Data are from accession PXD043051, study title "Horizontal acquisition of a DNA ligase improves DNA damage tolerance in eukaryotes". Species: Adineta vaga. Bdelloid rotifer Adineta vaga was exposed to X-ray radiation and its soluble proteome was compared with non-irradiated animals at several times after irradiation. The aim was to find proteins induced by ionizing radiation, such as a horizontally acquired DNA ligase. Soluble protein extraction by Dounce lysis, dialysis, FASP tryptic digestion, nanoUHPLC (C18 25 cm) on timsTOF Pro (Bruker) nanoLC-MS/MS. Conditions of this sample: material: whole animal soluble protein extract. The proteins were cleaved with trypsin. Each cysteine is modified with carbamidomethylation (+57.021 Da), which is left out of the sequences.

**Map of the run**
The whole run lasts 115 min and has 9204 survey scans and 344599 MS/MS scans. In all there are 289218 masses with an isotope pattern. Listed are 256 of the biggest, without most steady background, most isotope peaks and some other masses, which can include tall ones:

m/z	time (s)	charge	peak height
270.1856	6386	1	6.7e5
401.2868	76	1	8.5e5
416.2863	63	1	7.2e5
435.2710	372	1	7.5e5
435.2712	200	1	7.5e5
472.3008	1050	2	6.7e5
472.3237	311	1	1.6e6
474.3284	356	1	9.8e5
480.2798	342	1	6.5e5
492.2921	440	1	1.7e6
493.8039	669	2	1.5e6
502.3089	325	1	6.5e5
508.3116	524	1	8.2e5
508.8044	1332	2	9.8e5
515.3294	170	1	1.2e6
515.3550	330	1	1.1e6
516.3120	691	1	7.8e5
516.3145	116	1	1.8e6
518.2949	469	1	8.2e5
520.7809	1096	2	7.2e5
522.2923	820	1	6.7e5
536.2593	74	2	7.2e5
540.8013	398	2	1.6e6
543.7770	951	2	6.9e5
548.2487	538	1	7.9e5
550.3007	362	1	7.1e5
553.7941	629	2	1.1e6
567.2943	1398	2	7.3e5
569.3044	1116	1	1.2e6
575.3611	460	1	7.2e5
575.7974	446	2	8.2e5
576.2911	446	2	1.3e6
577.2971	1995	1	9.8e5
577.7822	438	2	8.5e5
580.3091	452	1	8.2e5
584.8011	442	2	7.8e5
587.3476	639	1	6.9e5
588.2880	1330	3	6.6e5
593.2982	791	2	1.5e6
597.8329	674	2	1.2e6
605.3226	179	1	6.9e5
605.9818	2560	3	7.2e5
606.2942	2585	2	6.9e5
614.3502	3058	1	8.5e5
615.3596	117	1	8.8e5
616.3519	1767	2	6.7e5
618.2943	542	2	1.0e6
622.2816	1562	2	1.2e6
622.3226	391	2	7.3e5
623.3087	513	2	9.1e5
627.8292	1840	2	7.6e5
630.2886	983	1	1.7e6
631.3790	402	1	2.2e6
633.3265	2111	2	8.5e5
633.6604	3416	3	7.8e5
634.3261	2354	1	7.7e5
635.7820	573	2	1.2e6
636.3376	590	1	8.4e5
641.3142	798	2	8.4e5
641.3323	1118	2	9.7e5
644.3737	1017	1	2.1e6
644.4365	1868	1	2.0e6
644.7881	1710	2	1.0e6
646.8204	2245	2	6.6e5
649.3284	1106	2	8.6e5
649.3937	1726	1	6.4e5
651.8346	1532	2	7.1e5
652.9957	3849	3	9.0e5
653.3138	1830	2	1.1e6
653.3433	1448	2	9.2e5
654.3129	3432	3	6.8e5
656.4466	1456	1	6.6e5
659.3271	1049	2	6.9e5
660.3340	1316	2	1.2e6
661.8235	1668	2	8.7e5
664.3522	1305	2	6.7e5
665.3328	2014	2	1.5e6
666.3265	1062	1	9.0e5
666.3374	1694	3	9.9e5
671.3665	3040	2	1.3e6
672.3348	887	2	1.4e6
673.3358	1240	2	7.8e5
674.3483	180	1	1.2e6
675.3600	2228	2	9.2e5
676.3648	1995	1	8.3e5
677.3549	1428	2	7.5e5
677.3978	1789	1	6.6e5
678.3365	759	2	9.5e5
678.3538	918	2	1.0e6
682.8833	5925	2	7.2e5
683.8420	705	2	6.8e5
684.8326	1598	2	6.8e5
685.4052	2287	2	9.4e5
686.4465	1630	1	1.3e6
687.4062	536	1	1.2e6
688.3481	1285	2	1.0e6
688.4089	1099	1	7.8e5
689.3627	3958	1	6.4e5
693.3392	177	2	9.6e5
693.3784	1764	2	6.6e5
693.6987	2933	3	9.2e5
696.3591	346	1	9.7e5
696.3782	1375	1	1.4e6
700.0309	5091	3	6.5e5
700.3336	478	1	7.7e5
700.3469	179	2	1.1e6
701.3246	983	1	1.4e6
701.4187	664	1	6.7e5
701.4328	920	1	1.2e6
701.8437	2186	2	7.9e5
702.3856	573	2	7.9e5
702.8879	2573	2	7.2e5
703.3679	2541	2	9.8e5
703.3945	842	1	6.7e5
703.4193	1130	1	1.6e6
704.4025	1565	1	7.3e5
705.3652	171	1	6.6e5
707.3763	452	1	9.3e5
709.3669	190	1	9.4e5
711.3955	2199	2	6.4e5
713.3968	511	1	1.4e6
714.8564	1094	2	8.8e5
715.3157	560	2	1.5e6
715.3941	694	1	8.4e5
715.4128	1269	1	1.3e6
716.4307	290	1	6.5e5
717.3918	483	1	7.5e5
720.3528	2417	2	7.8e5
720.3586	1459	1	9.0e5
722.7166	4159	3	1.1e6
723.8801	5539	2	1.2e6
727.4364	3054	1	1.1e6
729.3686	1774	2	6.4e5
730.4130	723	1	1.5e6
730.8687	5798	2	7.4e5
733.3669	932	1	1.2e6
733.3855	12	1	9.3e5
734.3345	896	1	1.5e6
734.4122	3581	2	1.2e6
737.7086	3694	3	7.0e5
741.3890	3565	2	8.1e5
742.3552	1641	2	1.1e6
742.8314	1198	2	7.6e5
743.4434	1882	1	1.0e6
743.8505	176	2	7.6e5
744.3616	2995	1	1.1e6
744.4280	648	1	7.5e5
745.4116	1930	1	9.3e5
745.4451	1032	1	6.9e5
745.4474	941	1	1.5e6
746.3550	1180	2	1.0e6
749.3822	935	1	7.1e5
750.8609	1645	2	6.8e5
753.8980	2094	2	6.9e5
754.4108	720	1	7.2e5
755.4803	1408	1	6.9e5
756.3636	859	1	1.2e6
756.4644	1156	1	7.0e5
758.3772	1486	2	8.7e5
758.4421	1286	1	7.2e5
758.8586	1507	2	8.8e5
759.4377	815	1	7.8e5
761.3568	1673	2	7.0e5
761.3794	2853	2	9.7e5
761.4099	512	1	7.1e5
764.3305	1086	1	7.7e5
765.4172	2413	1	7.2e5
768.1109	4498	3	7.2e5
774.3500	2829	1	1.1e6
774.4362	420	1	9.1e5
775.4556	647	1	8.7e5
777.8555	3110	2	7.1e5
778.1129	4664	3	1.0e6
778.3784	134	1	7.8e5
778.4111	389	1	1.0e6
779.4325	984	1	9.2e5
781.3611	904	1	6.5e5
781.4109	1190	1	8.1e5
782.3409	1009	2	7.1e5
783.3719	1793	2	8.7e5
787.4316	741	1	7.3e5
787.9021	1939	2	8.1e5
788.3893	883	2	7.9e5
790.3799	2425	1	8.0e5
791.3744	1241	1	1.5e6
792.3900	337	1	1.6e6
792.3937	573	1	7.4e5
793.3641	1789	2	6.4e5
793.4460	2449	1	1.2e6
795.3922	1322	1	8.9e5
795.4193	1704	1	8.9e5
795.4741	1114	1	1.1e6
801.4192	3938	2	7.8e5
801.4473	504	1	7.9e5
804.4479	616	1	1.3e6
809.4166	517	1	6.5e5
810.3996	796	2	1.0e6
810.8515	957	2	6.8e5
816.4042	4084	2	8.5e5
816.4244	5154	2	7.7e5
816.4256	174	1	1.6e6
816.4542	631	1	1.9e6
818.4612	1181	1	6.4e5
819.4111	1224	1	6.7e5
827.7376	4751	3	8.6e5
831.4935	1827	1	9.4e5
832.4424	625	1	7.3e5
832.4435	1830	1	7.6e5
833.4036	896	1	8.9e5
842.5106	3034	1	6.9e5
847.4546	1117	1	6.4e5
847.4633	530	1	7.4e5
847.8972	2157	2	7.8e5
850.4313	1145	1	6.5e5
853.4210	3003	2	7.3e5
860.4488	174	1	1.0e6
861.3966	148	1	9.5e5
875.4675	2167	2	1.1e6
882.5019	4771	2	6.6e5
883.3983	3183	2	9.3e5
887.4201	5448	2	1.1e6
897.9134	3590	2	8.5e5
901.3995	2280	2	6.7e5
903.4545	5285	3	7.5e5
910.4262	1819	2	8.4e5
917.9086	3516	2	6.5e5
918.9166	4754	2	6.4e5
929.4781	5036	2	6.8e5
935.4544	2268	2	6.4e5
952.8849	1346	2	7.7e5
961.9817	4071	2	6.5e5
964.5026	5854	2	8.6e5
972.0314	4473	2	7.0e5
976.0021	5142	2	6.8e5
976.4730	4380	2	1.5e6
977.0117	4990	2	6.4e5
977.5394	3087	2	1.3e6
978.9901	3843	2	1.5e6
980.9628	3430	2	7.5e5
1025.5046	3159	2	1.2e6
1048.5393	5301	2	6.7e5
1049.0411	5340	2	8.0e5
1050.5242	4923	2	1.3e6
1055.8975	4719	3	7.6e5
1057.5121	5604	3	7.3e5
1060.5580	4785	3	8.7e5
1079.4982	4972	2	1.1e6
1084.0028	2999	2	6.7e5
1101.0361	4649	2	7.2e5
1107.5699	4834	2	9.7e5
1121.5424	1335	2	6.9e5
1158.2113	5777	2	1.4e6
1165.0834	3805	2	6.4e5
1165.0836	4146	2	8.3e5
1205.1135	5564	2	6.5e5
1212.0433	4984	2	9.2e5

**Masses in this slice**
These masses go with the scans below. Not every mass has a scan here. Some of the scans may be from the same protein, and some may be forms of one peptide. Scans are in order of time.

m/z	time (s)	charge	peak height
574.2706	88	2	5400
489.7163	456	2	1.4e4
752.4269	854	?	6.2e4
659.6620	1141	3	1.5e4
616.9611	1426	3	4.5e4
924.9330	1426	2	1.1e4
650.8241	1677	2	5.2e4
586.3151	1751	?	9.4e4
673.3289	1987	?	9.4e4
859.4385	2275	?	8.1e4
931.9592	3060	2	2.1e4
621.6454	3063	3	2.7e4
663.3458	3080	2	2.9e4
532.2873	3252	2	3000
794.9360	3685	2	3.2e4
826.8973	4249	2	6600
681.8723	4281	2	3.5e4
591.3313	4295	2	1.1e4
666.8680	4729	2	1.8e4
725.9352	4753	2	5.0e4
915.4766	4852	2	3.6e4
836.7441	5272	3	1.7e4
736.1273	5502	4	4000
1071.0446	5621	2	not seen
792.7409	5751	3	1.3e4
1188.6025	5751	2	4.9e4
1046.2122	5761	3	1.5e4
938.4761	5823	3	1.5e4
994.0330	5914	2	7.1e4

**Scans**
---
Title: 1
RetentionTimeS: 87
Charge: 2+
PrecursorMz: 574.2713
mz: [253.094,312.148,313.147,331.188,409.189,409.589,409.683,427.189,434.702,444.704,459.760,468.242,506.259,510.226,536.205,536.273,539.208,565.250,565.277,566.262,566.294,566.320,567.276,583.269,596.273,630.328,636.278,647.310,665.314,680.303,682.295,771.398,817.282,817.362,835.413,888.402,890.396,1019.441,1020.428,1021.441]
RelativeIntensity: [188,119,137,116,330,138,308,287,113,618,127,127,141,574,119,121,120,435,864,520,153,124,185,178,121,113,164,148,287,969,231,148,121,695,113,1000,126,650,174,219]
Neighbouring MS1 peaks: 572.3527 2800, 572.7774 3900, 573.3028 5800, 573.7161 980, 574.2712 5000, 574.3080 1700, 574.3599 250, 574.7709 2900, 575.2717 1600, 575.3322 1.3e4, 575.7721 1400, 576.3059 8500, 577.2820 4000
Peak labels: 565.277 y5+ | 680.303 y6+ | 817.362 y7+ | 409.189 y7++ | 888.402 y8+ | 444.704 y8++ | 1019.441 y9+ | 510.226 y9++ | 468.242 b4+ | 583.269 b5+ | 565.250 b5-H2O+ | 253.094 int. HD
Putative IDs:
#1 KMAHDTGMTR [almost certain]
From: UDP-glucose:glycoprotein glucosyltransferase (JYZ213_LOCUS11948, A0A814BBB8, Adineta steineri)

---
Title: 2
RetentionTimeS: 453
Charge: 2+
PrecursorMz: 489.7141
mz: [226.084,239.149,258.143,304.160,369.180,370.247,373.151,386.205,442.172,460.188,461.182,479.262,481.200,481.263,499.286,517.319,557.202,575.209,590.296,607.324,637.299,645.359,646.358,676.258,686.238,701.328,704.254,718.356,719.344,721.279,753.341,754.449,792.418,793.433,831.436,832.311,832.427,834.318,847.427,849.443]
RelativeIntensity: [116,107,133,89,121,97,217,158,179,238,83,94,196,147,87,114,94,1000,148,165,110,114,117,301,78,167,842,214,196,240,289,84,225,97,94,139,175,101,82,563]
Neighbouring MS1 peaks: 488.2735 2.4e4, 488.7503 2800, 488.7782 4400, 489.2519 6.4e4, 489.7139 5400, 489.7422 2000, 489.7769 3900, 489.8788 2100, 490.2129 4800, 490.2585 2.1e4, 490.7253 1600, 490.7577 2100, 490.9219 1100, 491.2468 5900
Peak labels: 753.341 y6+ | 226.084 b2+ | 373.151 b3+ | 460.188 b4+ | 575.209 b5+ | 704.254 b6+ | 832.311 b7+ | 258.143 y2-NH3+ | 386.205 y3-H2O+ | 442.172 b4-H2O+ | 557.202 b5-H2O+ | 686.238 b6-H2O+ | 676.258 a6+ | 481.200 p-NH3++
Putative IDs:
#1 QD(-h2o)FSDEQK [more likely than not]
From: Uncharacterized protein (EDS130_LOCUS5973, A0A813UJJ9, Adineta ricciae), if the peptide is right

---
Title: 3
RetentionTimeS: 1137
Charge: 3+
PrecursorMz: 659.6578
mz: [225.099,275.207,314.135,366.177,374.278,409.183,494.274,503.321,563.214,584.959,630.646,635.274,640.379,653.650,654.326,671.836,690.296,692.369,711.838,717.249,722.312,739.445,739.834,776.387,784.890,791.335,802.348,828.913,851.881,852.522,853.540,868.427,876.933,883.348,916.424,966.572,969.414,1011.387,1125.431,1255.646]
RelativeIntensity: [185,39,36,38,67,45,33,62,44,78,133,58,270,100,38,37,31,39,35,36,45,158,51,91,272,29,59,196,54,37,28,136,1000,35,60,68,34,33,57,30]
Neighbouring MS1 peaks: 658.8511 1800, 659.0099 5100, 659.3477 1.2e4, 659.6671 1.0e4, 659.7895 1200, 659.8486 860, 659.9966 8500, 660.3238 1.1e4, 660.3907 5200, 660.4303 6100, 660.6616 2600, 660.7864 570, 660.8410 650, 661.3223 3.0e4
Peak labels: 275.207 y2+ | 374.278 y3+ | 503.321 y4+ | 640.379 y5+ | 739.445 y6+ | 852.522 y7+ | 966.572 y8+ | 1255.646 y10+ | 671.836 y11++ | 784.890 y13++ | 876.933 y15++ | 584.959 y15+++ | 630.646 y16+++ | 225.099 b2+ | 409.183 b4+ | 635.274 b6+ | 722.312 b7+ | 1011.387 b9+ | 1125.431 b10+ | 563.214 b10++ | 802.348 b14++ | 851.881 b15++ | 776.387 y13-NH3++ | 868.427 y15-NH3++ | 653.650 p-H2O+++ | 314.135 int. SPE | 366.177 int. VHE | 494.274 int. HEVK | 717.249 int. PESCEN
Putative IDs:
#1 SHPSPESCENLVHEVKK [almost certain]
From: Uncharacterized protein (EDS130_LOCUS5973, A0A813UJJ9, Adineta ricciae)

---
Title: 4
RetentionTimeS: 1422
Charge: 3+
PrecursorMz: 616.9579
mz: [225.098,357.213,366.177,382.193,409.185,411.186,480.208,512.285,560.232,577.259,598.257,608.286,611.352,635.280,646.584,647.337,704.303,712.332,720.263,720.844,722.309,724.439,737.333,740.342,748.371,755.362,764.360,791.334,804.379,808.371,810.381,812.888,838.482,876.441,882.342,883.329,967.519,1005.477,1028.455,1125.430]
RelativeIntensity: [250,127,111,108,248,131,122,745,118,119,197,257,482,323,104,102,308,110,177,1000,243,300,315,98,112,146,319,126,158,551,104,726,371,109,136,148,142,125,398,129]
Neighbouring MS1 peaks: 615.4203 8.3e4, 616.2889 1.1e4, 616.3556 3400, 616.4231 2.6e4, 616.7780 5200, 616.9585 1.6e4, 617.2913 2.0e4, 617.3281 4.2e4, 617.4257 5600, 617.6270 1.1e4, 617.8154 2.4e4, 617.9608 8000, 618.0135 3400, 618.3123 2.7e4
Compared with scan 3, the neutral mass is about 128.10 Da lighter. Shared peaks include scan 3's b2+, b4+, b6+, b7+ and b10+. Shifted by that mass, divided by the ion's charge: that scan's y5+ to 512.285 (y4+ here), y6+ to 611.352 (y5+ here), y7+ to 724.439 (y6+ here), y8+ to 838.482 (y7+ here), y13++ to 720.844 (y12++ here).
Peak labels: 512.285 y4+ | 611.352 y5+ | 724.439 y6+ | 838.482 y7+ | 967.519 y8+ | 720.844 y12++ | 764.360 y13++ | 812.888 y14++ | 225.098 b2+ | 409.185 b4+ | 635.280 b6+ | 722.309 b7+ | 882.342 b8+ | 1125.430 b10+ | 357.213 y3-H2O+ | 712.332 y12-NH3++ | 755.362 y13-H2O++ | 804.379 y14-NH3++ | 704.303 b7-H2O+ | 366.177 int. VHE | 411.186 int. PSPE
Putative IDs:
#1 SHPSPESCENLVHEVK [almost certain]
From: Uncharacterized protein (EDS130_LOCUS5973, A0A813UJJ9, Adineta ricciae)

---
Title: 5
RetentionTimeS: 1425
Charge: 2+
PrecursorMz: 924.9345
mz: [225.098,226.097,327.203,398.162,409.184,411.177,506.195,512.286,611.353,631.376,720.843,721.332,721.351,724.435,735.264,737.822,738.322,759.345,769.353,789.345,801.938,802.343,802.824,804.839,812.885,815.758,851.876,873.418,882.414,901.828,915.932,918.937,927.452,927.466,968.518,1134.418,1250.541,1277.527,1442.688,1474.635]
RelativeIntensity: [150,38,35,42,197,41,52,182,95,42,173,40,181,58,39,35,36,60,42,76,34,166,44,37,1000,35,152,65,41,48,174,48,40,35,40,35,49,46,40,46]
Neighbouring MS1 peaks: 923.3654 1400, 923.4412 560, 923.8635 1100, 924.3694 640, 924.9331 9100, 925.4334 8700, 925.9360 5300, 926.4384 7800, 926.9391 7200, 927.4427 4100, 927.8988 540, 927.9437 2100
Same neutral mass as scan 4, in a different charge state and at about the same time. Recurring here: scan 4's b2+, b4+, y4+, y5+, y6+, y12++ and y14++.
Peak labels: 512.286 y4+ | 611.353 y5+ | 724.435 y6+ | 720.843 y12++ | 812.885 y14++ | 225.098 b2+ | 409.184 b4+ | 506.195 b9++ | 1474.635 b13+ | 737.822 b13++ | 802.343 b14++ | 851.876 b15++ | 915.932 p-H2O++ | 327.203 int. NLV | 721.351 y12++ M+1 | 738.322 b13++ M+1
Putative IDs:
#1 SHPSPESCENLVHEVK [almost certain]
From: Uncharacterized protein (EDS130_LOCUS5973, A0A813UJJ9, Adineta ricciae)

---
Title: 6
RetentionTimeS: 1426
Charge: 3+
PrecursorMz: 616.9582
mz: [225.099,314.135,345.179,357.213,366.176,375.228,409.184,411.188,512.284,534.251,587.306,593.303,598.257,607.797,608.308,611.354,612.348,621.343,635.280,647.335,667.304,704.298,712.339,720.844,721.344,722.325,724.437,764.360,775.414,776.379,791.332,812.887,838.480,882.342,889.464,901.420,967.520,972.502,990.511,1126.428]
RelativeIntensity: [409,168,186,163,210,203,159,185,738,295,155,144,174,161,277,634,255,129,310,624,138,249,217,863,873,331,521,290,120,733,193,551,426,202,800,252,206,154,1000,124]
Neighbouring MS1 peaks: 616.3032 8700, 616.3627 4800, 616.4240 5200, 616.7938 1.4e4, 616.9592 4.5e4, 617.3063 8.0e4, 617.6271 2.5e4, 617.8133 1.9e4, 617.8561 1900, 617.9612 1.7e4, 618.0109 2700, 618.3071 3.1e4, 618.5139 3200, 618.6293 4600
The same precursor as scan 4 and at about the same time. Shared peaks include that scan's y4+, y5+, y6+, y7+, y8+, y12++, y13++ and y14++.
Peak labels: 375.228 y3+ | 512.284 y4+ | 611.354 y5+ | 724.437 y6+ | 838.480 y7+ | 967.520 y8+ | 607.797 y10++ | 720.844 y12++ | 764.360 y13++ | 812.887 y14++ | 225.099 b2+ | 409.184 b4+ | 635.280 b6+ | 882.342 b8+ | 357.213 y3-H2O+ | 704.298 b7-H2O+ | 314.135 int. SPE | 366.176 int. VHE | 411.188 int. PSPE | 721.344 y12++ M+1
Putative IDs:
#1 SHPSPESCENLVHEVK [almost certain]
From: Uncharacterized protein (EDS130_LOCUS5973, A0A813UJJ9, Adineta ricciae)

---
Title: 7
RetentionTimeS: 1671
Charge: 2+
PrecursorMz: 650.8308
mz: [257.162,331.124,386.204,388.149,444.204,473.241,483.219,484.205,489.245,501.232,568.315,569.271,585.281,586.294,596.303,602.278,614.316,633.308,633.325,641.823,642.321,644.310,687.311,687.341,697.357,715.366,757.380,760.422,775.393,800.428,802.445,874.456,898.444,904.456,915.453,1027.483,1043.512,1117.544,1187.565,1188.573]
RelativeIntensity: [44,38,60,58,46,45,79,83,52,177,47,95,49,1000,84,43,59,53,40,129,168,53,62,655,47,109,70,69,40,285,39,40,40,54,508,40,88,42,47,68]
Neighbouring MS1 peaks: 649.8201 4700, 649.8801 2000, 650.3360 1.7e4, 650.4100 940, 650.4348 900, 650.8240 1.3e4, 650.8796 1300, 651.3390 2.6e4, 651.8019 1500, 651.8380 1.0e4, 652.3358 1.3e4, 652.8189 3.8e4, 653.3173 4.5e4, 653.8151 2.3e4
Peak labels: 489.245 y4+ | 586.294 y5+ | 687.341 y6+ | 800.428 y7+ | 915.453 y8+ | 1043.512 y9+ | 1187.565 y11+ | 386.204 b4+ | 501.232 b5+ | 614.316 b6+ | 715.366 b7+ | 569.271 y5-NH3+ | 585.281 y11-H2O++ | 483.219 b5-H2O+ | 484.205 b5-NH3+ | 596.303 b6-H2O+ | 697.357 b7-H2O+ | 641.823 p-H2O++ | 642.321 p-NH3++ | 331.124 int. SQD | 388.149 int. GSQD | 1188.573 y11+ M+1
Putative IDs:
#1 LGSQDLTPNEAR [almost certain]
From: Uncharacterized protein (EDS130_LOCUS5973, A0A813UJJ9, Adineta ricciae)

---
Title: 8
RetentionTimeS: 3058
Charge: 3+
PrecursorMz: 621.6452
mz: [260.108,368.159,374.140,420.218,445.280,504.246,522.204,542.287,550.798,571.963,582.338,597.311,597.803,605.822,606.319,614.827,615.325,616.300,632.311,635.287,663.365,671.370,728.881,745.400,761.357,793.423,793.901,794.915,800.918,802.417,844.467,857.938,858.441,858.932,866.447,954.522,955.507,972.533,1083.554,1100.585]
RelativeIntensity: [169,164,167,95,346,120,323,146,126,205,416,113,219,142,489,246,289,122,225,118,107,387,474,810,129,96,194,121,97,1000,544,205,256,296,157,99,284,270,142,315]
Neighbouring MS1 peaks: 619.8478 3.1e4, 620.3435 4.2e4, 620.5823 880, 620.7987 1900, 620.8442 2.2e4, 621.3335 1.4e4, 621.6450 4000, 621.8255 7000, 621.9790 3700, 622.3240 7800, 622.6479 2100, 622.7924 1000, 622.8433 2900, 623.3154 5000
Peak labels: 445.280 y4+ | 582.338 y5+ | 745.400 y6+ | 844.467 y7+ | 972.533 y8+ | 1100.585 y9+ | 550.798 y9++ | 614.827 y10++ | 671.370 y11++ | 728.881 y12++ | 802.417 y13++ | 866.447 y14++ | 260.108 b2+ | 522.204 b4+ | 635.287 b5+ | 955.507 y8-NH3+ | 1083.554 y9-NH3+ | 542.287 y9-NH3++ | 606.319 y10-NH3++ | 793.901 y13-NH3++ | 857.938 y14-NH3++ | 504.246 int. QFDL | 615.325 y10++ M+1 | 858.441 y14-NH3++ M+1
Putative IDs:
#1 MQFDLQQQVYHGQLK [almost certain]
From: UDP-glucose:glycoprotein glucosyltransferase (JYZ213_LOCUS11948, A0A814BBB8, Adineta steineri)

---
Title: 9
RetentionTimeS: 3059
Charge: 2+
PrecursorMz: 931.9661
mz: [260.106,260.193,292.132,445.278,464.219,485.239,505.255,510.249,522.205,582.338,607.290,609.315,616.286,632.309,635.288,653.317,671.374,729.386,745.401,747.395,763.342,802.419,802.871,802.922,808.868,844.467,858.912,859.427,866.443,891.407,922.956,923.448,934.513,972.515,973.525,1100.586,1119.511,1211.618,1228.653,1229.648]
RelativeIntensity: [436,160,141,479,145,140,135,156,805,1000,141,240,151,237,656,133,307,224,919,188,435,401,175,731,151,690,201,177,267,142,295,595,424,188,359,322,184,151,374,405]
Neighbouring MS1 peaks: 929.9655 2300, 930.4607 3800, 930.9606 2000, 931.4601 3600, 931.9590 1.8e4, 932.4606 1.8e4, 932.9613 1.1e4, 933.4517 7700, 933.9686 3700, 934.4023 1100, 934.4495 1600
Same neutral mass as scan 8, at another charge and at about the same time. Shared peaks include that scan's y5+, y6+, y7+, y8+, y9+, y11++, y13++ and y14++.
Peak labels: 260.193 y2+ | 445.278 y4+ | 582.338 y5+ | 745.401 y6+ | 844.467 y7+ | 972.515 y8+ | 1100.586 y9+ | 1228.653 y10+ | 671.374 y11++ | 802.419 y13++ | 866.443 y14++ | 260.106 b2+ | 522.205 b4+ | 635.288 b5+ | 763.342 b6+ | 891.407 b7+ | 858.912 b14++ | 1211.618 y10-NH3+ | 607.290 a5+ | 922.956 p-H2O++ | 923.448 p-NH3++ | 485.239 int. DLQQ | 802.922 y13++ M+1 | 1229.648 y10+ M+1
Putative IDs:
#1 MQFDLQQQVYHGQLK [almost certain]
From: UDP-glucose:glycoprotein glucosyltransferase (JYZ213_LOCUS11948, A0A814BBB8, Adineta steineri)

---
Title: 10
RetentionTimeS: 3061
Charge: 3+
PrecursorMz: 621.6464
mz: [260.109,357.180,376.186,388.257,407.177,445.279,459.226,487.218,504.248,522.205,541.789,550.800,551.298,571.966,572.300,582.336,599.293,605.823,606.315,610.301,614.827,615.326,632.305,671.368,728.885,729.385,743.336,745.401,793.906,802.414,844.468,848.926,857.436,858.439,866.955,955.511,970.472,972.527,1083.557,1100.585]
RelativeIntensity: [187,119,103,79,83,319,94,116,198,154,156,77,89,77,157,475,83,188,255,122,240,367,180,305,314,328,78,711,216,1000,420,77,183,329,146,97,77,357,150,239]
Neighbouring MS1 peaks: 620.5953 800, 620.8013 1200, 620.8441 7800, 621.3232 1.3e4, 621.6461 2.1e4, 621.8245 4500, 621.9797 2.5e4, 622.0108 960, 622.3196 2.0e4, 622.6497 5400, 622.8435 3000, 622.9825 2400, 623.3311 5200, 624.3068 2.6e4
Same neutral mass as scan 9, in a different charge state and at about the same time. The peaks in common include scan 9's y4+, y5+, y6+, y7+, y8+, y9+, y11++ and y13++.
Peak labels: 388.257 y3+ | 445.279 y4+ | 582.336 y5+ | 745.401 y6+ | 844.468 y7+ | 972.527 y8+ | 1100.585 y9+ | 550.800 y9++ | 614.827 y10++ | 671.368 y11++ | 728.885 y12++ | 802.414 y13++ | 260.109 b2+ | 407.177 b3+ | 522.205 b4+ | 955.511 y8-NH3+ | 1083.557 y9-NH3+ | 606.315 y10-NH3++ | 793.906 y13-NH3++ | 857.436 y14-H2O++ | 357.180 int. DLQ | 376.186 int. FDL | 504.248 int. QFDL | 551.298 y9++ M+1 | 729.385 y12++ M+1
Putative IDs:
#1 MQFDLQQQVYHGQLK [almost certain]
From: UDP-glucose:glycoprotein glucosyltransferase (JYZ213_LOCUS11948, A0A814BBB8, Adineta steineri)

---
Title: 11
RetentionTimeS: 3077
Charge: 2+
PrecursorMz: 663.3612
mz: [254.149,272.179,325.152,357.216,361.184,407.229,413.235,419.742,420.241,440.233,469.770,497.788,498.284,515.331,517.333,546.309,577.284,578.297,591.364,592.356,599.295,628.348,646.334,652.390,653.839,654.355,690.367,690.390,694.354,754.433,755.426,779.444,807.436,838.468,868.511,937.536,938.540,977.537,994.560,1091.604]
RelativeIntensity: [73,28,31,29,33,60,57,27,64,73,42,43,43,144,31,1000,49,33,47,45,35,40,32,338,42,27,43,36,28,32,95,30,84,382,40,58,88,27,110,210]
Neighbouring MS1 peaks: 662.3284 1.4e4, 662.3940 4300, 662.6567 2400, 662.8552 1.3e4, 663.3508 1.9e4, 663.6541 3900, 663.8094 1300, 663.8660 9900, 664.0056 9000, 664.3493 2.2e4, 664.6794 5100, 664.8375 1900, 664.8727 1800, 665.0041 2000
Peak labels: 515.331 y4+ | 652.390 y5+ | 838.468 y6+ | 419.742 y6++ | 937.536 y7+ | 994.560 y8+ | 497.788 y8++ | 1091.604 y9+ | 546.309 y9++ | 977.537 y8-NH3+ | 654.355 p-H2O++ | 254.149 int. PGV | 440.233 int. PGVW
Putative IDs:
#1 AYPGVWHLNLR [almost certain]
From: UDP-glucose:glycoprotein glucosyltransferase (JYZ213_LOCUS11948, A0A814BBB8, Adineta steineri)

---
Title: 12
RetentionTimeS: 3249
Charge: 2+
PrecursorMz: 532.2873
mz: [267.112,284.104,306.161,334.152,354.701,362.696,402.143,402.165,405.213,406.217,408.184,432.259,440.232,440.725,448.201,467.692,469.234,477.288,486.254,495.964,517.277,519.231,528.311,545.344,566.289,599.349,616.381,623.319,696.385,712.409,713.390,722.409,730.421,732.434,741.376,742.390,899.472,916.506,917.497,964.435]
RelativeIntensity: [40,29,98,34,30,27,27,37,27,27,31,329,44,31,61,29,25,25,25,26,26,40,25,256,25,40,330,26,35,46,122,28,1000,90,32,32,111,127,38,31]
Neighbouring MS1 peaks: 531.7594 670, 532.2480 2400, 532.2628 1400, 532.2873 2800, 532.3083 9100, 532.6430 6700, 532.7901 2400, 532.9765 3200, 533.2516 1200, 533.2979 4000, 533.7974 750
Peak labels: 432.259 y4+ | 545.344 y5+ | 616.381 y6+ | 730.421 y7+ | 916.506 y8+ | 448.201 b3+ | 528.311 y5-NH3+ | 599.349 y6-NH3+ | 712.409 y7-H2O+ | 899.472 y8-NH3+ | 306.161 a2+
Putative IDs:
#1 FWNAIGSIR [almost certain]
From: Uncharacterized protein (EDS130_LOCUS5973, A0A813UJJ9, Adineta ricciae)

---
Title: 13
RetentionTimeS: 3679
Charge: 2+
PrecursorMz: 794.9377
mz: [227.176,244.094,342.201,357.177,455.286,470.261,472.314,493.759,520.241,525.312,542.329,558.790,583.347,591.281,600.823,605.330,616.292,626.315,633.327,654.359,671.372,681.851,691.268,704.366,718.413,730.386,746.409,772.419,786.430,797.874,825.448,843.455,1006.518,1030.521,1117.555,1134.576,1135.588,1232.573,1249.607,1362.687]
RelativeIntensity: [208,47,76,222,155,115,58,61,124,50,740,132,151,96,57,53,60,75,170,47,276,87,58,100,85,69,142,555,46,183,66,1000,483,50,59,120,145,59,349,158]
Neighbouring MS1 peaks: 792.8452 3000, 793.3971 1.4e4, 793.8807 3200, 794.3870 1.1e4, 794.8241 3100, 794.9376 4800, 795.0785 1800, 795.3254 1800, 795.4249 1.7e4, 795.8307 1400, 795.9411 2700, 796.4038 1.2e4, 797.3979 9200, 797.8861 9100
Peak labels: 542.329 y5+ | 671.372 y6+ | 772.419 y7+ | 843.455 y8+ | 1006.518 y9+ | 1134.576 y10+ | 1249.607 y11+ | 1362.687 y12+ | 681.851 y12++ | 227.176 b2+ | 455.286 b4+ | 583.347 b5+ | 746.409 b6+ | 825.448 y8-H2O+ | 1117.555 y10-NH3+ | 558.790 y10-H2O++ | 1232.573 y11-NH3+ | 718.413 a6+ | 244.094 int. DQ | 342.201 int. LID | 357.177 int. IDQ | 470.261 int. LIDQ | 520.241 int. IDQY | 1135.588 y10+ M+1
Putative IDs:
#1 LLIDQYATEPNLAK [almost certain]
From: Uncharacterized protein (EDS130_LOCUS5973, A0A813UJJ9, Adineta ricciae)

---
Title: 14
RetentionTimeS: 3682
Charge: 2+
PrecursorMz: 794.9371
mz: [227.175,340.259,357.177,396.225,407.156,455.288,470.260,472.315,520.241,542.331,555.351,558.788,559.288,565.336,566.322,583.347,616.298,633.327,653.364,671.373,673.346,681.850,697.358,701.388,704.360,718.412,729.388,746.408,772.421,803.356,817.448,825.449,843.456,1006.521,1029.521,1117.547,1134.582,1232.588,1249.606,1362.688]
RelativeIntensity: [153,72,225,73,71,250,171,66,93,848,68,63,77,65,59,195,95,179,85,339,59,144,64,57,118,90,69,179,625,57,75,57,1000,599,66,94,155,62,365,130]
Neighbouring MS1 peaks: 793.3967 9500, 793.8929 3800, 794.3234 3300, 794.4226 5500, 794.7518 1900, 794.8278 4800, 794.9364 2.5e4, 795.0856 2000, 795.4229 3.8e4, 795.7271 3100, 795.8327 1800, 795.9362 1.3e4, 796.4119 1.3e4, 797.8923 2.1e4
The same precursor as scan 13 and at about the same time. The peaks in common include that scan's y6+, y7+, y8+, y9+, y10+, y11+, y12+ and y12++.
Peak labels: 542.331 y5+ | 671.373 y6+ | 772.421 y7+ | 843.456 y8+ | 1006.521 y9+ | 1134.582 y10+ | 1249.606 y11+ | 1362.688 y12+ | 681.850 y12++ | 227.175 b2+ | 340.259 b3+ | 455.288 b4+ | 583.347 b5+ | 746.408 b6+ | 817.448 b7+ | 653.364 y6-H2O+ | 825.449 y8-H2O+ | 1117.547 y10-NH3+ | 558.788 y10-H2O++ | 1232.588 y11-NH3+ | 616.298 y11-H2O++ | 565.336 b5-H2O+ | 566.322 b5-NH3+ | 729.388 b6-NH3+ | 1029.521 b9-H2O+ | 555.351 a5+ | 718.412 a6+ | 357.177 int. IDQ | 396.225 int. PNLA | 407.156 int. DQY | 470.260 int. LIDQ | 520.241 int. IDQY | 559.288 y10-H2O++ M+1
Putative IDs:
#1 LLIDQYATEPNLAK [almost certain]
From: Uncharacterized protein (EDS130_LOCUS5973, A0A813UJJ9, Adineta ricciae)

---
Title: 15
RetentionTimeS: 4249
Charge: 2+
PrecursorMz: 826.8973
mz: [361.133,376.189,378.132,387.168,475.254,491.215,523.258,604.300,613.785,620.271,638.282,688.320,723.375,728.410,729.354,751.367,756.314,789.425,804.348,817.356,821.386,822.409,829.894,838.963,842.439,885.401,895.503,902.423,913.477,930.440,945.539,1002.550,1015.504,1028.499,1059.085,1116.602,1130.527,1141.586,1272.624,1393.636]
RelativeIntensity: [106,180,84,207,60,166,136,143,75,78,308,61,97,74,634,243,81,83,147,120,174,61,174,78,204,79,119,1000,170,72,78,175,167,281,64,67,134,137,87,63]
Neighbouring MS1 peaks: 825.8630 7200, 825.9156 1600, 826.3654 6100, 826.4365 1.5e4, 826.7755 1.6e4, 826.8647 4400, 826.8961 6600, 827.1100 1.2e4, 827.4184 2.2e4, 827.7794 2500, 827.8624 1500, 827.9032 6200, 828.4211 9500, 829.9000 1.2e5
Peak labels: 475.254 y4+ | 604.300 y5+ | 902.423 y8+ | 1015.504 y9+ | 1130.527 y10+ | 376.189 b3+ | 523.258 b4+ | 638.282 b5+ | 751.367 b6+ | 885.401 y8-NH3+ | 620.271 b5-H2O+ | 723.375 a6+ | 378.132 int. DFD | 491.215 int. LDFD
Putative IDs:
#1 FLDFDIPSNENVDK [highly likely]
From: Uncharacterized protein (EDS130_LOCUS5973, A0A813UJJ9, Adineta ricciae)

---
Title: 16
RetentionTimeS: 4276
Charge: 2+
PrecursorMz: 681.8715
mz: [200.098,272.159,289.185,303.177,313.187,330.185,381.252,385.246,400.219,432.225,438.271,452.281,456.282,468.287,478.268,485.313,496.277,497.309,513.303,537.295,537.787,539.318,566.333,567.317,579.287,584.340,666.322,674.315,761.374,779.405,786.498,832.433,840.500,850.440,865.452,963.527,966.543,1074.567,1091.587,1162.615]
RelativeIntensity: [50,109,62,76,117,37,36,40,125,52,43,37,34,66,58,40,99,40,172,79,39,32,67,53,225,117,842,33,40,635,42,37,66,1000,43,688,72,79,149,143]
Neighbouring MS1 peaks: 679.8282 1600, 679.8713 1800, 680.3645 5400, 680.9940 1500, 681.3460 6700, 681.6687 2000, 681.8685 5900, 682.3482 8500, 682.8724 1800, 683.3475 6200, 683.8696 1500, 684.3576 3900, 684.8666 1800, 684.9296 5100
Peak labels: 303.177 y2+ | 432.225 y3+ | 579.287 y4+ | 666.322 y5+ | 779.405 y6+ | 850.440 y7+ | 963.527 y8+ | 1091.587 y9+ | 1162.615 y10+ | 272.159 b3+ | 400.219 b4+ | 513.303 b5+ | 584.340 b6+ | 832.433 y7-H2O+ | 1074.567 y9-NH3+ | 537.295 y9-H2O++ | 537.787 y9-NH3++ | 496.277 b5-NH3+ | 566.333 b6-H2O+ | 567.317 b6-NH3+ | 313.187 int. LAQ | 385.246 int. LALS
Putative IDs:
#1 SLAQLALSFEQR [almost certain]
From: Uncharacterized protein (EDS130_LOCUS5973, A0A813UJJ9, Adineta ricciae)

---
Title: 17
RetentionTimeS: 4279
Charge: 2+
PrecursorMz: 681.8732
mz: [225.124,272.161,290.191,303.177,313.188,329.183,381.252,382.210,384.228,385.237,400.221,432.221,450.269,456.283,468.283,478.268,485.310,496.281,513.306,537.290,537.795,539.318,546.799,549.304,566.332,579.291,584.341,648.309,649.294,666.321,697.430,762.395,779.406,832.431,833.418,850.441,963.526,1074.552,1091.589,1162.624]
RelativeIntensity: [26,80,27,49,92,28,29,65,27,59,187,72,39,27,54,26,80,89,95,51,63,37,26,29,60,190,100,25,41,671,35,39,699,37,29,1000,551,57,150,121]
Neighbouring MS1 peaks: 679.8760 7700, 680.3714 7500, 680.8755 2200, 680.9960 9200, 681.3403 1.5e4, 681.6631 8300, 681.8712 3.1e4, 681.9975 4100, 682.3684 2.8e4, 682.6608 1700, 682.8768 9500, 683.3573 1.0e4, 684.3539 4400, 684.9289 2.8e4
Same precursor as scan 16 and at about the same time. Shared peaks include scan 16's y3+, y4+, y5+, y6+, y7+, y8+, y9+ and y10+.
Peak labels: 303.177 y2+ | 432.221 y3+ | 579.291 y4+ | 666.321 y5+ | 779.406 y6+ | 850.441 y7+ | 963.526 y8+ | 1091.589 y9+ | 1162.624 y10+ | 272.161 b3+ | 400.221 b4+ | 513.306 b5+ | 584.341 b6+ | 697.430 b7+ | 648.309 y5-H2O+ | 649.294 y5-NH3+ | 832.431 y7-H2O+ | 833.418 y7-NH3+ | 1074.552 y9-NH3+ | 537.290 y9-H2O++ | 382.210 b4-H2O+ | 496.281 b5-NH3+ | 566.332 b6-H2O+ | 485.310 a5+ | 313.188 int. LAQ | 384.228 int. AQLA | 537.795 y9-H2O++ M+1
Putative IDs:
#1 SLAQLALSFEQR [almost certain]
From: Uncharacterized protein (EDS130_LOCUS5973, A0A813UJJ9, Adineta ricciae)

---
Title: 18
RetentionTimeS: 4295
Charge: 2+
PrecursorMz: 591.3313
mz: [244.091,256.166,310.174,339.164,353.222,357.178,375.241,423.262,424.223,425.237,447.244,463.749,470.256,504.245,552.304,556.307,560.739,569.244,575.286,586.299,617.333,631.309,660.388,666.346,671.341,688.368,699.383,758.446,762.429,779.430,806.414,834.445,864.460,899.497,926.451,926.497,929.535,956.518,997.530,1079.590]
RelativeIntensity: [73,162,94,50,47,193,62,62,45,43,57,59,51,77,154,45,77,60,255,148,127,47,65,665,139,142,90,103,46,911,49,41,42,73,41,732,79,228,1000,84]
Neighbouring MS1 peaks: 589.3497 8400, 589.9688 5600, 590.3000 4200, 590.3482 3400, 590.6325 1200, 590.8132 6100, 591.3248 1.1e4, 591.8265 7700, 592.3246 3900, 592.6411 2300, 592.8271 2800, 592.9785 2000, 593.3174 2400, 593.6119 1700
Peak labels: 310.174 y2+ | 423.262 y3+ | 552.304 y4+ | 666.346 y5+ | 779.430 y6+ | 926.497 y7+ | 463.749 y7++ | 997.530 y8+ | 256.166 b3+ | 244.091 int. NE | 339.164 int. LNE-H2O | 357.178 int. LNE | 504.245 int. FLNE
Putative IDs:
#1 ALAFLNELYK [almost certain]
From: UDP-glucose:glycoprotein glucosyltransferase (JYZ213_LOCUS11948, A0A814BBB8, Adineta steineri)

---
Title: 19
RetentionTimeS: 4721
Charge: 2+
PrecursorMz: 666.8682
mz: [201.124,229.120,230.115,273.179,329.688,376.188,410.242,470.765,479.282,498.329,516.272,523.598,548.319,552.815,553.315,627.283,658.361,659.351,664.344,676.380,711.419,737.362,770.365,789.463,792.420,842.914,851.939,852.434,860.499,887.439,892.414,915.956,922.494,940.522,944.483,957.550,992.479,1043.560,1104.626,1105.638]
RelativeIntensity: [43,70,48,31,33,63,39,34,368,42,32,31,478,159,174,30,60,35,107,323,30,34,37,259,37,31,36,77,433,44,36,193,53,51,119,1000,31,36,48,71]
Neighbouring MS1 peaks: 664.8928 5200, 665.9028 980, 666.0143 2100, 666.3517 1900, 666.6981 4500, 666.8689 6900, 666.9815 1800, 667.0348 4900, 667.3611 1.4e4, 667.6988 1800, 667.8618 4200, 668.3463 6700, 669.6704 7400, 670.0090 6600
Peak labels: 548.319 y4+ | 676.380 y5+ | 789.463 y6+ | 860.499 y7+ | 957.550 y8+ | 479.282 y8++ | 1104.626 y9+ | 552.815 y9++ | 229.120 b2+ | 376.188 b3+ | 659.351 y5-NH3+ | 940.522 y8-NH3+ | 470.765 y8-NH3++ | 201.124 a2+ | 658.361 p-NH3++ | 410.242 int. PALQ | 553.315 y9++ M+1
Putative IDs:
#1 DIFPALQPIYR [almost certain]
From: Uncharacterized protein (EDS130_LOCUS5973, A0A813UJJ9, Adineta ricciae)

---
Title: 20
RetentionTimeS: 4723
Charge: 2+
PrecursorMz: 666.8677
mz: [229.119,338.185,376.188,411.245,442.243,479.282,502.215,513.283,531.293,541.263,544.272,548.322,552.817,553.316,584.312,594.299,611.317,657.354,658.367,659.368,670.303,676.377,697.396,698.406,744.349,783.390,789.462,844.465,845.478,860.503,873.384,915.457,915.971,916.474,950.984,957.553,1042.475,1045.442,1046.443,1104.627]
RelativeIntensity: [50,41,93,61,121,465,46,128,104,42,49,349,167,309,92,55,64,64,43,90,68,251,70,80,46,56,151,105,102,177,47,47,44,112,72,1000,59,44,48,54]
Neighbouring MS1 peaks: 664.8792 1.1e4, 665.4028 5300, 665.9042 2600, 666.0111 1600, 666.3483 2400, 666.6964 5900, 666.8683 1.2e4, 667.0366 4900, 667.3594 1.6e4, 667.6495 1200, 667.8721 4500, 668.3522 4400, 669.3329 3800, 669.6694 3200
Same precursor as scan 19 and at about the same time. The peaks in common include that scan's y4+, y5+, y6+, y7+, y8+, y8++, y9+ and y9++.
Peak labels: 338.185 y2+ | 548.322 y4+ | 676.377 y5+ | 789.462 y6+ | 860.503 y7+ | 957.553 y8+ | 479.282 y8++ | 1104.627 y9+ | 552.817 y9++ | 229.119 b2+ | 376.188 b3+ | 544.272 b5+ | 657.354 b6+ | 531.293 y4-NH3+ | 658.367 p-NH3++
Putative IDs:
#1 DIFPALQPIYR [almost certain]
From: Uncharacterized protein (EDS130_LOCUS5973, A0A813UJJ9, Adineta ricciae)

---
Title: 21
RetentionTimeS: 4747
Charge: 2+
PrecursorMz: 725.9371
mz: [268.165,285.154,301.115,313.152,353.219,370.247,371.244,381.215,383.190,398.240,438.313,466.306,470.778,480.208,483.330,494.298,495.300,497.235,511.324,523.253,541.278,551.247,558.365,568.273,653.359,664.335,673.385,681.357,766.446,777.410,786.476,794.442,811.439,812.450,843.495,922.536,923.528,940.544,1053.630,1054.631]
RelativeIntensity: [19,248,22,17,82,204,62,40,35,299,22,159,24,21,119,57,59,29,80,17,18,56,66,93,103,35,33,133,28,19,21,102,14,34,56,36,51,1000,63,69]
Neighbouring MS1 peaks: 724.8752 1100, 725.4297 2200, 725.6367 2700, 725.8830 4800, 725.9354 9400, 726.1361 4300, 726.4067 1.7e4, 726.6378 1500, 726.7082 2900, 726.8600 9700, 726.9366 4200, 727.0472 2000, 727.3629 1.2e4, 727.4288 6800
Peak labels: 558.365 y5+ | 673.385 y6+ | 786.476 y7+ | 843.495 y8+ | 940.544 y9+ | 470.778 y9++ | 1053.630 y10+ | 285.154 b3+ | 398.240 b4+ | 511.324 b5+ | 922.536 y9-H2O+ | 923.528 y9-NH3+ | 381.215 b4-NH3+ | 494.298 b5-NH3+ | 370.247 a4+ | 483.330 a5+ | 268.165 int. IPG | 301.115 int. DNA | 383.190 int. PGLD | 497.235 int. PGLDN | 568.273 int. PGLDNA | 1054.631 y10+ M+1
Putative IDs:
#1 LGNLIPGLDNAILK [almost certain]
From: Uncharacterized protein (EDS130_LOCUS5973, A0A813UJJ9, Adineta ricciae)

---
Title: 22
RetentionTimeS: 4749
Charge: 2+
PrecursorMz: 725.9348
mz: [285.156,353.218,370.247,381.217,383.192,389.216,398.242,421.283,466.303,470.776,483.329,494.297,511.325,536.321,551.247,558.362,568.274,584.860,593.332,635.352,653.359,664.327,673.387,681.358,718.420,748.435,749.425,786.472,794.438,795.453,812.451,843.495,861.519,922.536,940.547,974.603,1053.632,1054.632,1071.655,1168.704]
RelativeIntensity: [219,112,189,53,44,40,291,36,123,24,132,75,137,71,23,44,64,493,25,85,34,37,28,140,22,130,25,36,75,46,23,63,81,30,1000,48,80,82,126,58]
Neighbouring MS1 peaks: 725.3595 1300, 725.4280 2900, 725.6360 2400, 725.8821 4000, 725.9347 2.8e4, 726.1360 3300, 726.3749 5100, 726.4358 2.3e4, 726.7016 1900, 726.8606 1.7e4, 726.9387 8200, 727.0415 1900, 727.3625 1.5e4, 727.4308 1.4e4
The same precursor as scan 21 and at about the same time. The peaks in common include that scan's b5+, y5+, y6+, y7+, y8+, y9+, y9++ and y10+.
Peak labels: 558.362 y5+ | 673.387 y6+ | 786.472 y7+ | 843.495 y8+ | 940.547 y9+ | 470.776 y9++ | 1053.632 y10+ | 285.156 b3+ | 398.242 b4+ | 511.325 b5+ | 922.536 y9-H2O+ | 381.217 b4-NH3+ | 494.297 b5-NH3+ | 370.247 a4+ | 483.329 a5+ | 383.192 int. PGLD | 568.274 int. PGLDNA | 1054.632 y10+ M+1
Putative IDs:
#1 LGNLIPGLDNAILK [almost certain]
From: Uncharacterized protein (EDS130_LOCUS5973, A0A813UJJ9, Adineta ricciae)

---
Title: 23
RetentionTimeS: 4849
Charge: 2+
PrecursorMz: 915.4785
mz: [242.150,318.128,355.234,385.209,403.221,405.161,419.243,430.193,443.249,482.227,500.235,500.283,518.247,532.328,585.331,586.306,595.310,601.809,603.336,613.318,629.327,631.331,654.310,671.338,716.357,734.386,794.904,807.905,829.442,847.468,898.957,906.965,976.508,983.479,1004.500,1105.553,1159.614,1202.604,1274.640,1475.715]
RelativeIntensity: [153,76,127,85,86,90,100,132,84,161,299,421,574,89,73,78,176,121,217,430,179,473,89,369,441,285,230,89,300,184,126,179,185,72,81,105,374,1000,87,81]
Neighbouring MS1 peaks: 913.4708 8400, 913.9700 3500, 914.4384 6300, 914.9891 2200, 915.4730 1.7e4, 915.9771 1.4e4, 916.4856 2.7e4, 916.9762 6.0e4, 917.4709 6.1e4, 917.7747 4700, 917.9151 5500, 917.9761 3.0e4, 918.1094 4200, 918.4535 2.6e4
Peak labels: 419.243 y3+ | 532.328 y4+ | 734.386 y6+ | 847.468 y7+ | 1159.614 y10+ | 1274.640 y11+ | 1475.715 y13+ | 794.904 y14++ | 242.150 b2+ | 355.234 b3+ | 671.338 b6+ | 983.479 b9+ | 654.310 b6-NH3+ | 906.965 p-NH3++ | 430.193 int. LSND
Putative IDs:
#1 LQLSNDPSQLSDLLMR [almost certain]
From: UDP-glucose:glycoprotein glucosyltransferase (JYZ213_LOCUS11948, A0A814BBB8, Adineta steineri)

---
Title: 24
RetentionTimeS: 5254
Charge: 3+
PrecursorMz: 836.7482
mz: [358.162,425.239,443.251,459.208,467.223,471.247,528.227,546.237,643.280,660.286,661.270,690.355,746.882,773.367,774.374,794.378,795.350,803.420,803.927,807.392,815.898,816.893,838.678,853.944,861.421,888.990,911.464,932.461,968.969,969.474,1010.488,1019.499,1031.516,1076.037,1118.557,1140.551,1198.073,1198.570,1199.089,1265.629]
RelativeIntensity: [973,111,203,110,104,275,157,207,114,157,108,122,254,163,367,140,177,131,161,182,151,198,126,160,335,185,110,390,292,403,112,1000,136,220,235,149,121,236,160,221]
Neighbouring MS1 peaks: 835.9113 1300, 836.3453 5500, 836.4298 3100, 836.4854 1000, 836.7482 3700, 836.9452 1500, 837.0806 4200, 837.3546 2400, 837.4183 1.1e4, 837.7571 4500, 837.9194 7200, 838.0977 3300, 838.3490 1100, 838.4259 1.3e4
Peak labels: -
Putative IDs: unassigned

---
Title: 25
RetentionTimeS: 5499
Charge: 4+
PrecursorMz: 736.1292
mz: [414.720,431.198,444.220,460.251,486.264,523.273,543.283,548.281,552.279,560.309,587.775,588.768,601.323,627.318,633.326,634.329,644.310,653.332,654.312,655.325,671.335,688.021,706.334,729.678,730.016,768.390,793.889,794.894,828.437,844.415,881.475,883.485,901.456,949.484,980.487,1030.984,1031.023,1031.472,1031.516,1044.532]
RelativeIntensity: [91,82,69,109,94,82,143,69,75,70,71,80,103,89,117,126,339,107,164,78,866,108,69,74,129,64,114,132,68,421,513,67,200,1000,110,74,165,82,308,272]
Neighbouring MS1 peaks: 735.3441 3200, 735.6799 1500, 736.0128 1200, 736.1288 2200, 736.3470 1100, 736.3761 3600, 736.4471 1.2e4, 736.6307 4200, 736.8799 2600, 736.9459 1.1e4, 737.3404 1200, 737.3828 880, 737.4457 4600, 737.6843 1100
Peak labels: -
Putative IDs: not identified

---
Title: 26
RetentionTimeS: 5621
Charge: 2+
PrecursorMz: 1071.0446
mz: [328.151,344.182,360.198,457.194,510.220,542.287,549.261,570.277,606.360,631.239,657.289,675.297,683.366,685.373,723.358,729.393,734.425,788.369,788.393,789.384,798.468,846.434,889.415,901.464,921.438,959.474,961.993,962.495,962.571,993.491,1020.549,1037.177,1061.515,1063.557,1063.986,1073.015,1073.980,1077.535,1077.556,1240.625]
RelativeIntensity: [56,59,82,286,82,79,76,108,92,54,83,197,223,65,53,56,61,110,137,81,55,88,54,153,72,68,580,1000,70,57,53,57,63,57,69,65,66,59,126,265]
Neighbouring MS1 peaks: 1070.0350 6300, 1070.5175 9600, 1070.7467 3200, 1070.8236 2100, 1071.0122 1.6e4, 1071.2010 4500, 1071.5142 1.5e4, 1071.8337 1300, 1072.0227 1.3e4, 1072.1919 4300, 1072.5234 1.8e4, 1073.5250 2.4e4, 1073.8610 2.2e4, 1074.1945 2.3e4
Peak labels: 606.360 y5+ | 734.425 y6+ | 1077.556 y9+ | 1240.625 y10+ | 961.993 y16++ | 675.297 b6+ | 788.393 b7+ | 901.464 b8+ | 657.289 b6-H2O+ | 328.151 int. PET | 344.182 int. TEL | 457.194 int. PETE | 570.277 int. PETEL | 683.366 int. PETELI | 962.495 y16++ M+1
Putative IDs:
#1 FAPETELIYDDIQQFAIK [highly likely]
From: Uncharacterized protein (XAT740_LOCUS9147, A0A814B5M4, Adineta ricciae)

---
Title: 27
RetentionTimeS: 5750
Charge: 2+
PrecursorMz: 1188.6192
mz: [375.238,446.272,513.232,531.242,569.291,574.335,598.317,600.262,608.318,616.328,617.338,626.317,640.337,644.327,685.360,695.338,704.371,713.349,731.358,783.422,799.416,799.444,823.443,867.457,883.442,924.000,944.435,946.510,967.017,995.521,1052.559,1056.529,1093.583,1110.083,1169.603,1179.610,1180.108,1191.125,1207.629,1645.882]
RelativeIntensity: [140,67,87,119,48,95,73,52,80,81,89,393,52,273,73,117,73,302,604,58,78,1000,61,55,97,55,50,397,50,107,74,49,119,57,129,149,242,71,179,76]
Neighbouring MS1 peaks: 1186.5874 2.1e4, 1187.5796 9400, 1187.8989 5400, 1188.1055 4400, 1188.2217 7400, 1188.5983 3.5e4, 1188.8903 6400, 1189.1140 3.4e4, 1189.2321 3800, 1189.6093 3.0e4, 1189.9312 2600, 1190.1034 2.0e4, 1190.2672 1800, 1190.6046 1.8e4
Peak labels: 375.238 y3+ | 446.272 y4+ | 574.335 y5+ | 799.444 y7+ | 946.510 y8+ | 1093.583 y9+ | 1207.629 y10+ | 967.017 y16++ | 644.327 b7+ | 1169.603 b11+ | 685.360 y6-NH3+ | 626.317 b7-H2O+ | 616.328 a7+ | 1179.610 p-H2O++ | 1180.108 p-NH3++
Putative IDs:
#1 GDLSALSPELWNFFPQQALSR [more likely than not]
#2 GDLSASLPELWNFFPQQALSR [less likely]
Two adjacent residues could be the other way round.
From: Uncharacterized protein (EDS130_LOCUS5973, A0A813UJJ9, Adineta ricciae), if the peptide is right

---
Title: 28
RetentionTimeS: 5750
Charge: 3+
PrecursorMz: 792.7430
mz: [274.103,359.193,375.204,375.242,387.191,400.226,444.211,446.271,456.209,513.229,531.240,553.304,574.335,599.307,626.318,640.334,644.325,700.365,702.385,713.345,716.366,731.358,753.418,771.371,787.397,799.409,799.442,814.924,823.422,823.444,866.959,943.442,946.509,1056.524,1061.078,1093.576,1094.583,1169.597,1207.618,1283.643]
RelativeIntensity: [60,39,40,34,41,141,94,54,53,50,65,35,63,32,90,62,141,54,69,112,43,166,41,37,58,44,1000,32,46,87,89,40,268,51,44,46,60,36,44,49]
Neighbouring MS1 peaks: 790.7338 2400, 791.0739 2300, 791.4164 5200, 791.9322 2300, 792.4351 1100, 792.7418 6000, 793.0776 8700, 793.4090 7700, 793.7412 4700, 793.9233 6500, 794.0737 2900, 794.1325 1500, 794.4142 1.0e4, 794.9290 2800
Peak labels: 375.242 y3+ | 446.271 y4+ | 574.335 y5+ | 702.385 y6+ | 799.442 y7+ | 400.226 y7++ | 946.509 y8+ | 1093.576 y9+ | 1207.618 y10+ | 866.959 y14++ | 444.211 b5+ | 644.325 b7+ | 1169.597 b11+ | 1283.643 b12+ | 626.318 b7-H2O+ | 359.193 int. SALS | 387.191 int. DLSA | 1094.583 y9+ M+1
Putative IDs:
#1 GDLSALSPELWNFFPQQALSR [highly likely]
#2 GDLSASLPELWNFFPQQALSR [less likely]
Two adjacent residues could be the other way round.
From: Uncharacterized protein (EDS130_LOCUS5973, A0A813UJJ9, Adineta ricciae)

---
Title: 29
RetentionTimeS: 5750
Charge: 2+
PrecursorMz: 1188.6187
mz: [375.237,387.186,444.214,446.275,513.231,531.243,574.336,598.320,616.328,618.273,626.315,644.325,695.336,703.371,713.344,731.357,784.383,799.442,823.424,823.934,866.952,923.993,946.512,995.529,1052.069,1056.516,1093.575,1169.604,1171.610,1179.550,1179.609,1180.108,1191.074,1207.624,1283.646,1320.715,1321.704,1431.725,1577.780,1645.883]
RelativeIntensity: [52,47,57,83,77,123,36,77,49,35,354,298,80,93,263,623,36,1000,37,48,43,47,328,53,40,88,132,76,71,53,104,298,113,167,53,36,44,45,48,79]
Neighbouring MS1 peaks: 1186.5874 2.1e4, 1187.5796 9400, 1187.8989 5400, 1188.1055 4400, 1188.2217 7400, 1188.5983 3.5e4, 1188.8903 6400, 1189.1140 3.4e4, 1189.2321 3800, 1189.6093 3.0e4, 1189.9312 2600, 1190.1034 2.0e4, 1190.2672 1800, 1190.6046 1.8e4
The same neutral mass as scan 28, in a different charge state and at about the same time. Recurring here: scan 28's y3+, y4+, y5+, y7+, y8+, y9+, y10+ and y14++.
Peak labels: 375.237 y3+ | 446.275 y4+ | 574.336 y5+ | 799.442 y7+ | 946.512 y8+ | 1093.575 y9+ | 1207.624 y10+ | 866.952 y14++ | 444.214 b5+ | 644.325 b7+ | 1169.604 b11+ | 1283.646 b12+ | 1577.780 b14+ | 626.315 b7-H2O+ | 1179.609 p-H2O++ | 1180.108 p-NH3++
Putative IDs:
#1 GDLSALSPELWNFFPQQALSR [more likely than not]
#2 GDLSASLPELWNFFPQQALSR [less likely]
Two adjacent residues could be the other way round.
From: Uncharacterized protein (EDS130_LOCUS5973, A0A813UJJ9, Adineta ricciae), if the peptide is right

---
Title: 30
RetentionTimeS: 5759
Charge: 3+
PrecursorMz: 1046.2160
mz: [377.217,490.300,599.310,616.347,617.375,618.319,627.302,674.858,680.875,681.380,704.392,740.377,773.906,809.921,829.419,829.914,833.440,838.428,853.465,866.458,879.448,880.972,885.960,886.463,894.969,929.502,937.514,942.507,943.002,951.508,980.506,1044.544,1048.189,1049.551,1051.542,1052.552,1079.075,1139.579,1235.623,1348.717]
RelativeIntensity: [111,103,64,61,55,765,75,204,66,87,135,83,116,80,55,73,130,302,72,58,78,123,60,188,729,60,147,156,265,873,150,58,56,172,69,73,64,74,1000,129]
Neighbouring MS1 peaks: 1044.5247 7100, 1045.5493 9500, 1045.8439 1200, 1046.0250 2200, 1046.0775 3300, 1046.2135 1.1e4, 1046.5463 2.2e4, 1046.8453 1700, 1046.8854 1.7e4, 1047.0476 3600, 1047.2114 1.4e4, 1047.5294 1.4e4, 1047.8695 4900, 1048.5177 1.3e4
Peak labels: -
Putative IDs: no confident match

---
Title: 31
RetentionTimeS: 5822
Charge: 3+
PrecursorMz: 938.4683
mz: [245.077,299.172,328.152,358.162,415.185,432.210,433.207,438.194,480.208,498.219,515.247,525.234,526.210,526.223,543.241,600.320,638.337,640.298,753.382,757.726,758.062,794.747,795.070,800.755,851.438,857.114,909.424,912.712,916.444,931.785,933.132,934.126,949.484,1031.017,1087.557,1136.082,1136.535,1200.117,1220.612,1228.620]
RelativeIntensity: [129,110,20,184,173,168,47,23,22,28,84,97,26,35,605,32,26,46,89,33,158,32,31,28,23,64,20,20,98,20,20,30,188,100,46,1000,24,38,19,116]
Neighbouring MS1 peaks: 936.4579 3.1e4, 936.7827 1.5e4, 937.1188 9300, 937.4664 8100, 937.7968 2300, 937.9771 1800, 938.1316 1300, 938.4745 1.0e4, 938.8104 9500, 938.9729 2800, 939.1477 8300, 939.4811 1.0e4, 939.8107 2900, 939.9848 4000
Peak labels: -
Putative IDs: no confident match

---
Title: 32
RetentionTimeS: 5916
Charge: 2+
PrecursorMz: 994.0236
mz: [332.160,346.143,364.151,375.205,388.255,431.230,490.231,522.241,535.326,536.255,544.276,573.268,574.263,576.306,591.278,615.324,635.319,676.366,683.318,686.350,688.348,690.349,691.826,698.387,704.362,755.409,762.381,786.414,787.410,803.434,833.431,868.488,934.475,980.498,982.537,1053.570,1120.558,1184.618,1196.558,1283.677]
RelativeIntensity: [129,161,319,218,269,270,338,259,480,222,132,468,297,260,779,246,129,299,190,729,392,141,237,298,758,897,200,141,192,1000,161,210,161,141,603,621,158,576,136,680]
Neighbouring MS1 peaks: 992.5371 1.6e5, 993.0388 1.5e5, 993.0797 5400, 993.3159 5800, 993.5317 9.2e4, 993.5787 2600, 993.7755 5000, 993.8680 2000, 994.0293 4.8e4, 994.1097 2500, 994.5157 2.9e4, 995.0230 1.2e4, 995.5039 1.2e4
Peak labels: 388.255 y3+ | 535.326 y4+ | 698.387 y5+ | 755.409 y6+ | 868.488 y7+ | 982.537 y8+ | 1053.570 y9+ | 1184.618 y10+ | 1283.677 y11+ | 375.205 b3+ | 490.231 b4+ | 591.278 b5+ | 704.362 b6+ | 803.434 b7+ | 934.475 b8+ | 573.268 b5-H2O+ | 686.350 b6-H2O+ | 786.414 b7-NH3+ | 676.366 a6+ | 364.151 int. FDT
Putative IDs:
#1 NLFDTIVMANLGYFQLK [almost certain]
From: UDP-glucose:glycoprotein glucosyltransferase (JYZ213_LOCUS11948, A0A814BBB8, Adineta steineri)

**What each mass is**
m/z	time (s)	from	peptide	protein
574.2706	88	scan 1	KMAHDTGMTR	UDP-glucose:glycoprotein glucosyltransferase (A0A814BBB8)
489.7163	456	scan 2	QD(-h2o)FSDEQK (uncertain)	Uncharacterized protein (A0A813UJJ9), if the peptide is right
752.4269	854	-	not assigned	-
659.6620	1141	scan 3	SHPSPESCENLVHEVKK	Uncharacterized protein (A0A813UJJ9)
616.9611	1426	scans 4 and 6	SHPSPESCENLVHEVK	Uncharacterized protein (A0A813UJJ9)
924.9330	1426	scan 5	SHPSPESCENLVHEVK	Uncharacterized protein (A0A813UJJ9)
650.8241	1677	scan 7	LGSQDLTPNEAR	Uncharacterized protein (A0A813UJJ9)
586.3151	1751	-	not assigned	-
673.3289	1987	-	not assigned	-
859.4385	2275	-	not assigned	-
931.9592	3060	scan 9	MQFDLQQQVYHGQLK	UDP-glucose:glycoprotein glucosyltransferase (A0A814BBB8)
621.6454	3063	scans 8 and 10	MQFDLQQQVYHGQLK	UDP-glucose:glycoprotein glucosyltransferase (A0A814BBB8)
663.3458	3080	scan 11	AYPGVWHLNLR	UDP-glucose:glycoprotein glucosyltransferase (A0A814BBB8)
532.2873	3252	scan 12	FWNAIGSIR	Uncharacterized protein (A0A813UJJ9)
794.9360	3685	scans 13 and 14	LLIDQYATEPNLAK	Uncharacterized protein (A0A813UJJ9)
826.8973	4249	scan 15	FLDFDIPSNENVDK	Uncharacterized protein (A0A813UJJ9)
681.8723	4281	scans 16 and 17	SLAQLALSFEQR	Uncharacterized protein (A0A813UJJ9)
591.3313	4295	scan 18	ALAFLNELYK	UDP-glucose:glycoprotein glucosyltransferase (A0A814BBB8)
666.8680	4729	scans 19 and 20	DIFPALQPIYR	Uncharacterized protein (A0A813UJJ9)
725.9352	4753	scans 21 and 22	LGNLIPGLDNAILK	Uncharacterized protein (A0A813UJJ9)
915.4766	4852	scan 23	LQLSNDPSQLSDLLMR	UDP-glucose:glycoprotein glucosyltransferase (A0A814BBB8)
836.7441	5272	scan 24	not assigned	-
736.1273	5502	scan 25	not assigned	-
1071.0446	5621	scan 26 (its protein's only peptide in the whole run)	FAPETELIYDDIQQFAIK	Uncharacterized protein (A0A814B5M4) (rests on one peptide)
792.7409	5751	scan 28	GDLSALSPELWNFFPQQALSR	Uncharacterized protein (A0A813UJJ9)
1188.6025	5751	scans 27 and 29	GDLSALSPELWNFFPQQALSR (uncertain)	Uncharacterized protein (A0A813UJJ9), if the peptide is right
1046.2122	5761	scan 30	not assigned	-
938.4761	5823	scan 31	not assigned	-
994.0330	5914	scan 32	NLFDTIVMANLGYFQLK	UDP-glucose:glycoprotein glucosyltransferase (A0A814BBB8)

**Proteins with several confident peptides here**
- Scans 1, 8, 9, 10, 11, 18, 23 and 32: 6 peptides of UDP-glucose:glycoprotein glucosyltransferase (JYZ213_LOCUS11948, A0A814BBB8, Adineta steineri). These scans cover residues 116-125, 547-556, 637-651, 987-1002 and 1190-1217 of its 1623 residues.
- Scans 3, 4, 5, 6, 7, 12, 13, 14, 15, 16, 17, 19, 20, 21, 22 and 28: 10 peptides of Uncharacterized protein (EDS130_LOCUS5973, A0A813UJJ9, Adineta ricciae). These scans cover residues 54-67, 96-106, 366-382, 432-443, 465-478, 510-523, 696-704, 1011-1022 and 1106-1126 of its 1200 residues. Scans 2, 27 and 29 may belong here too.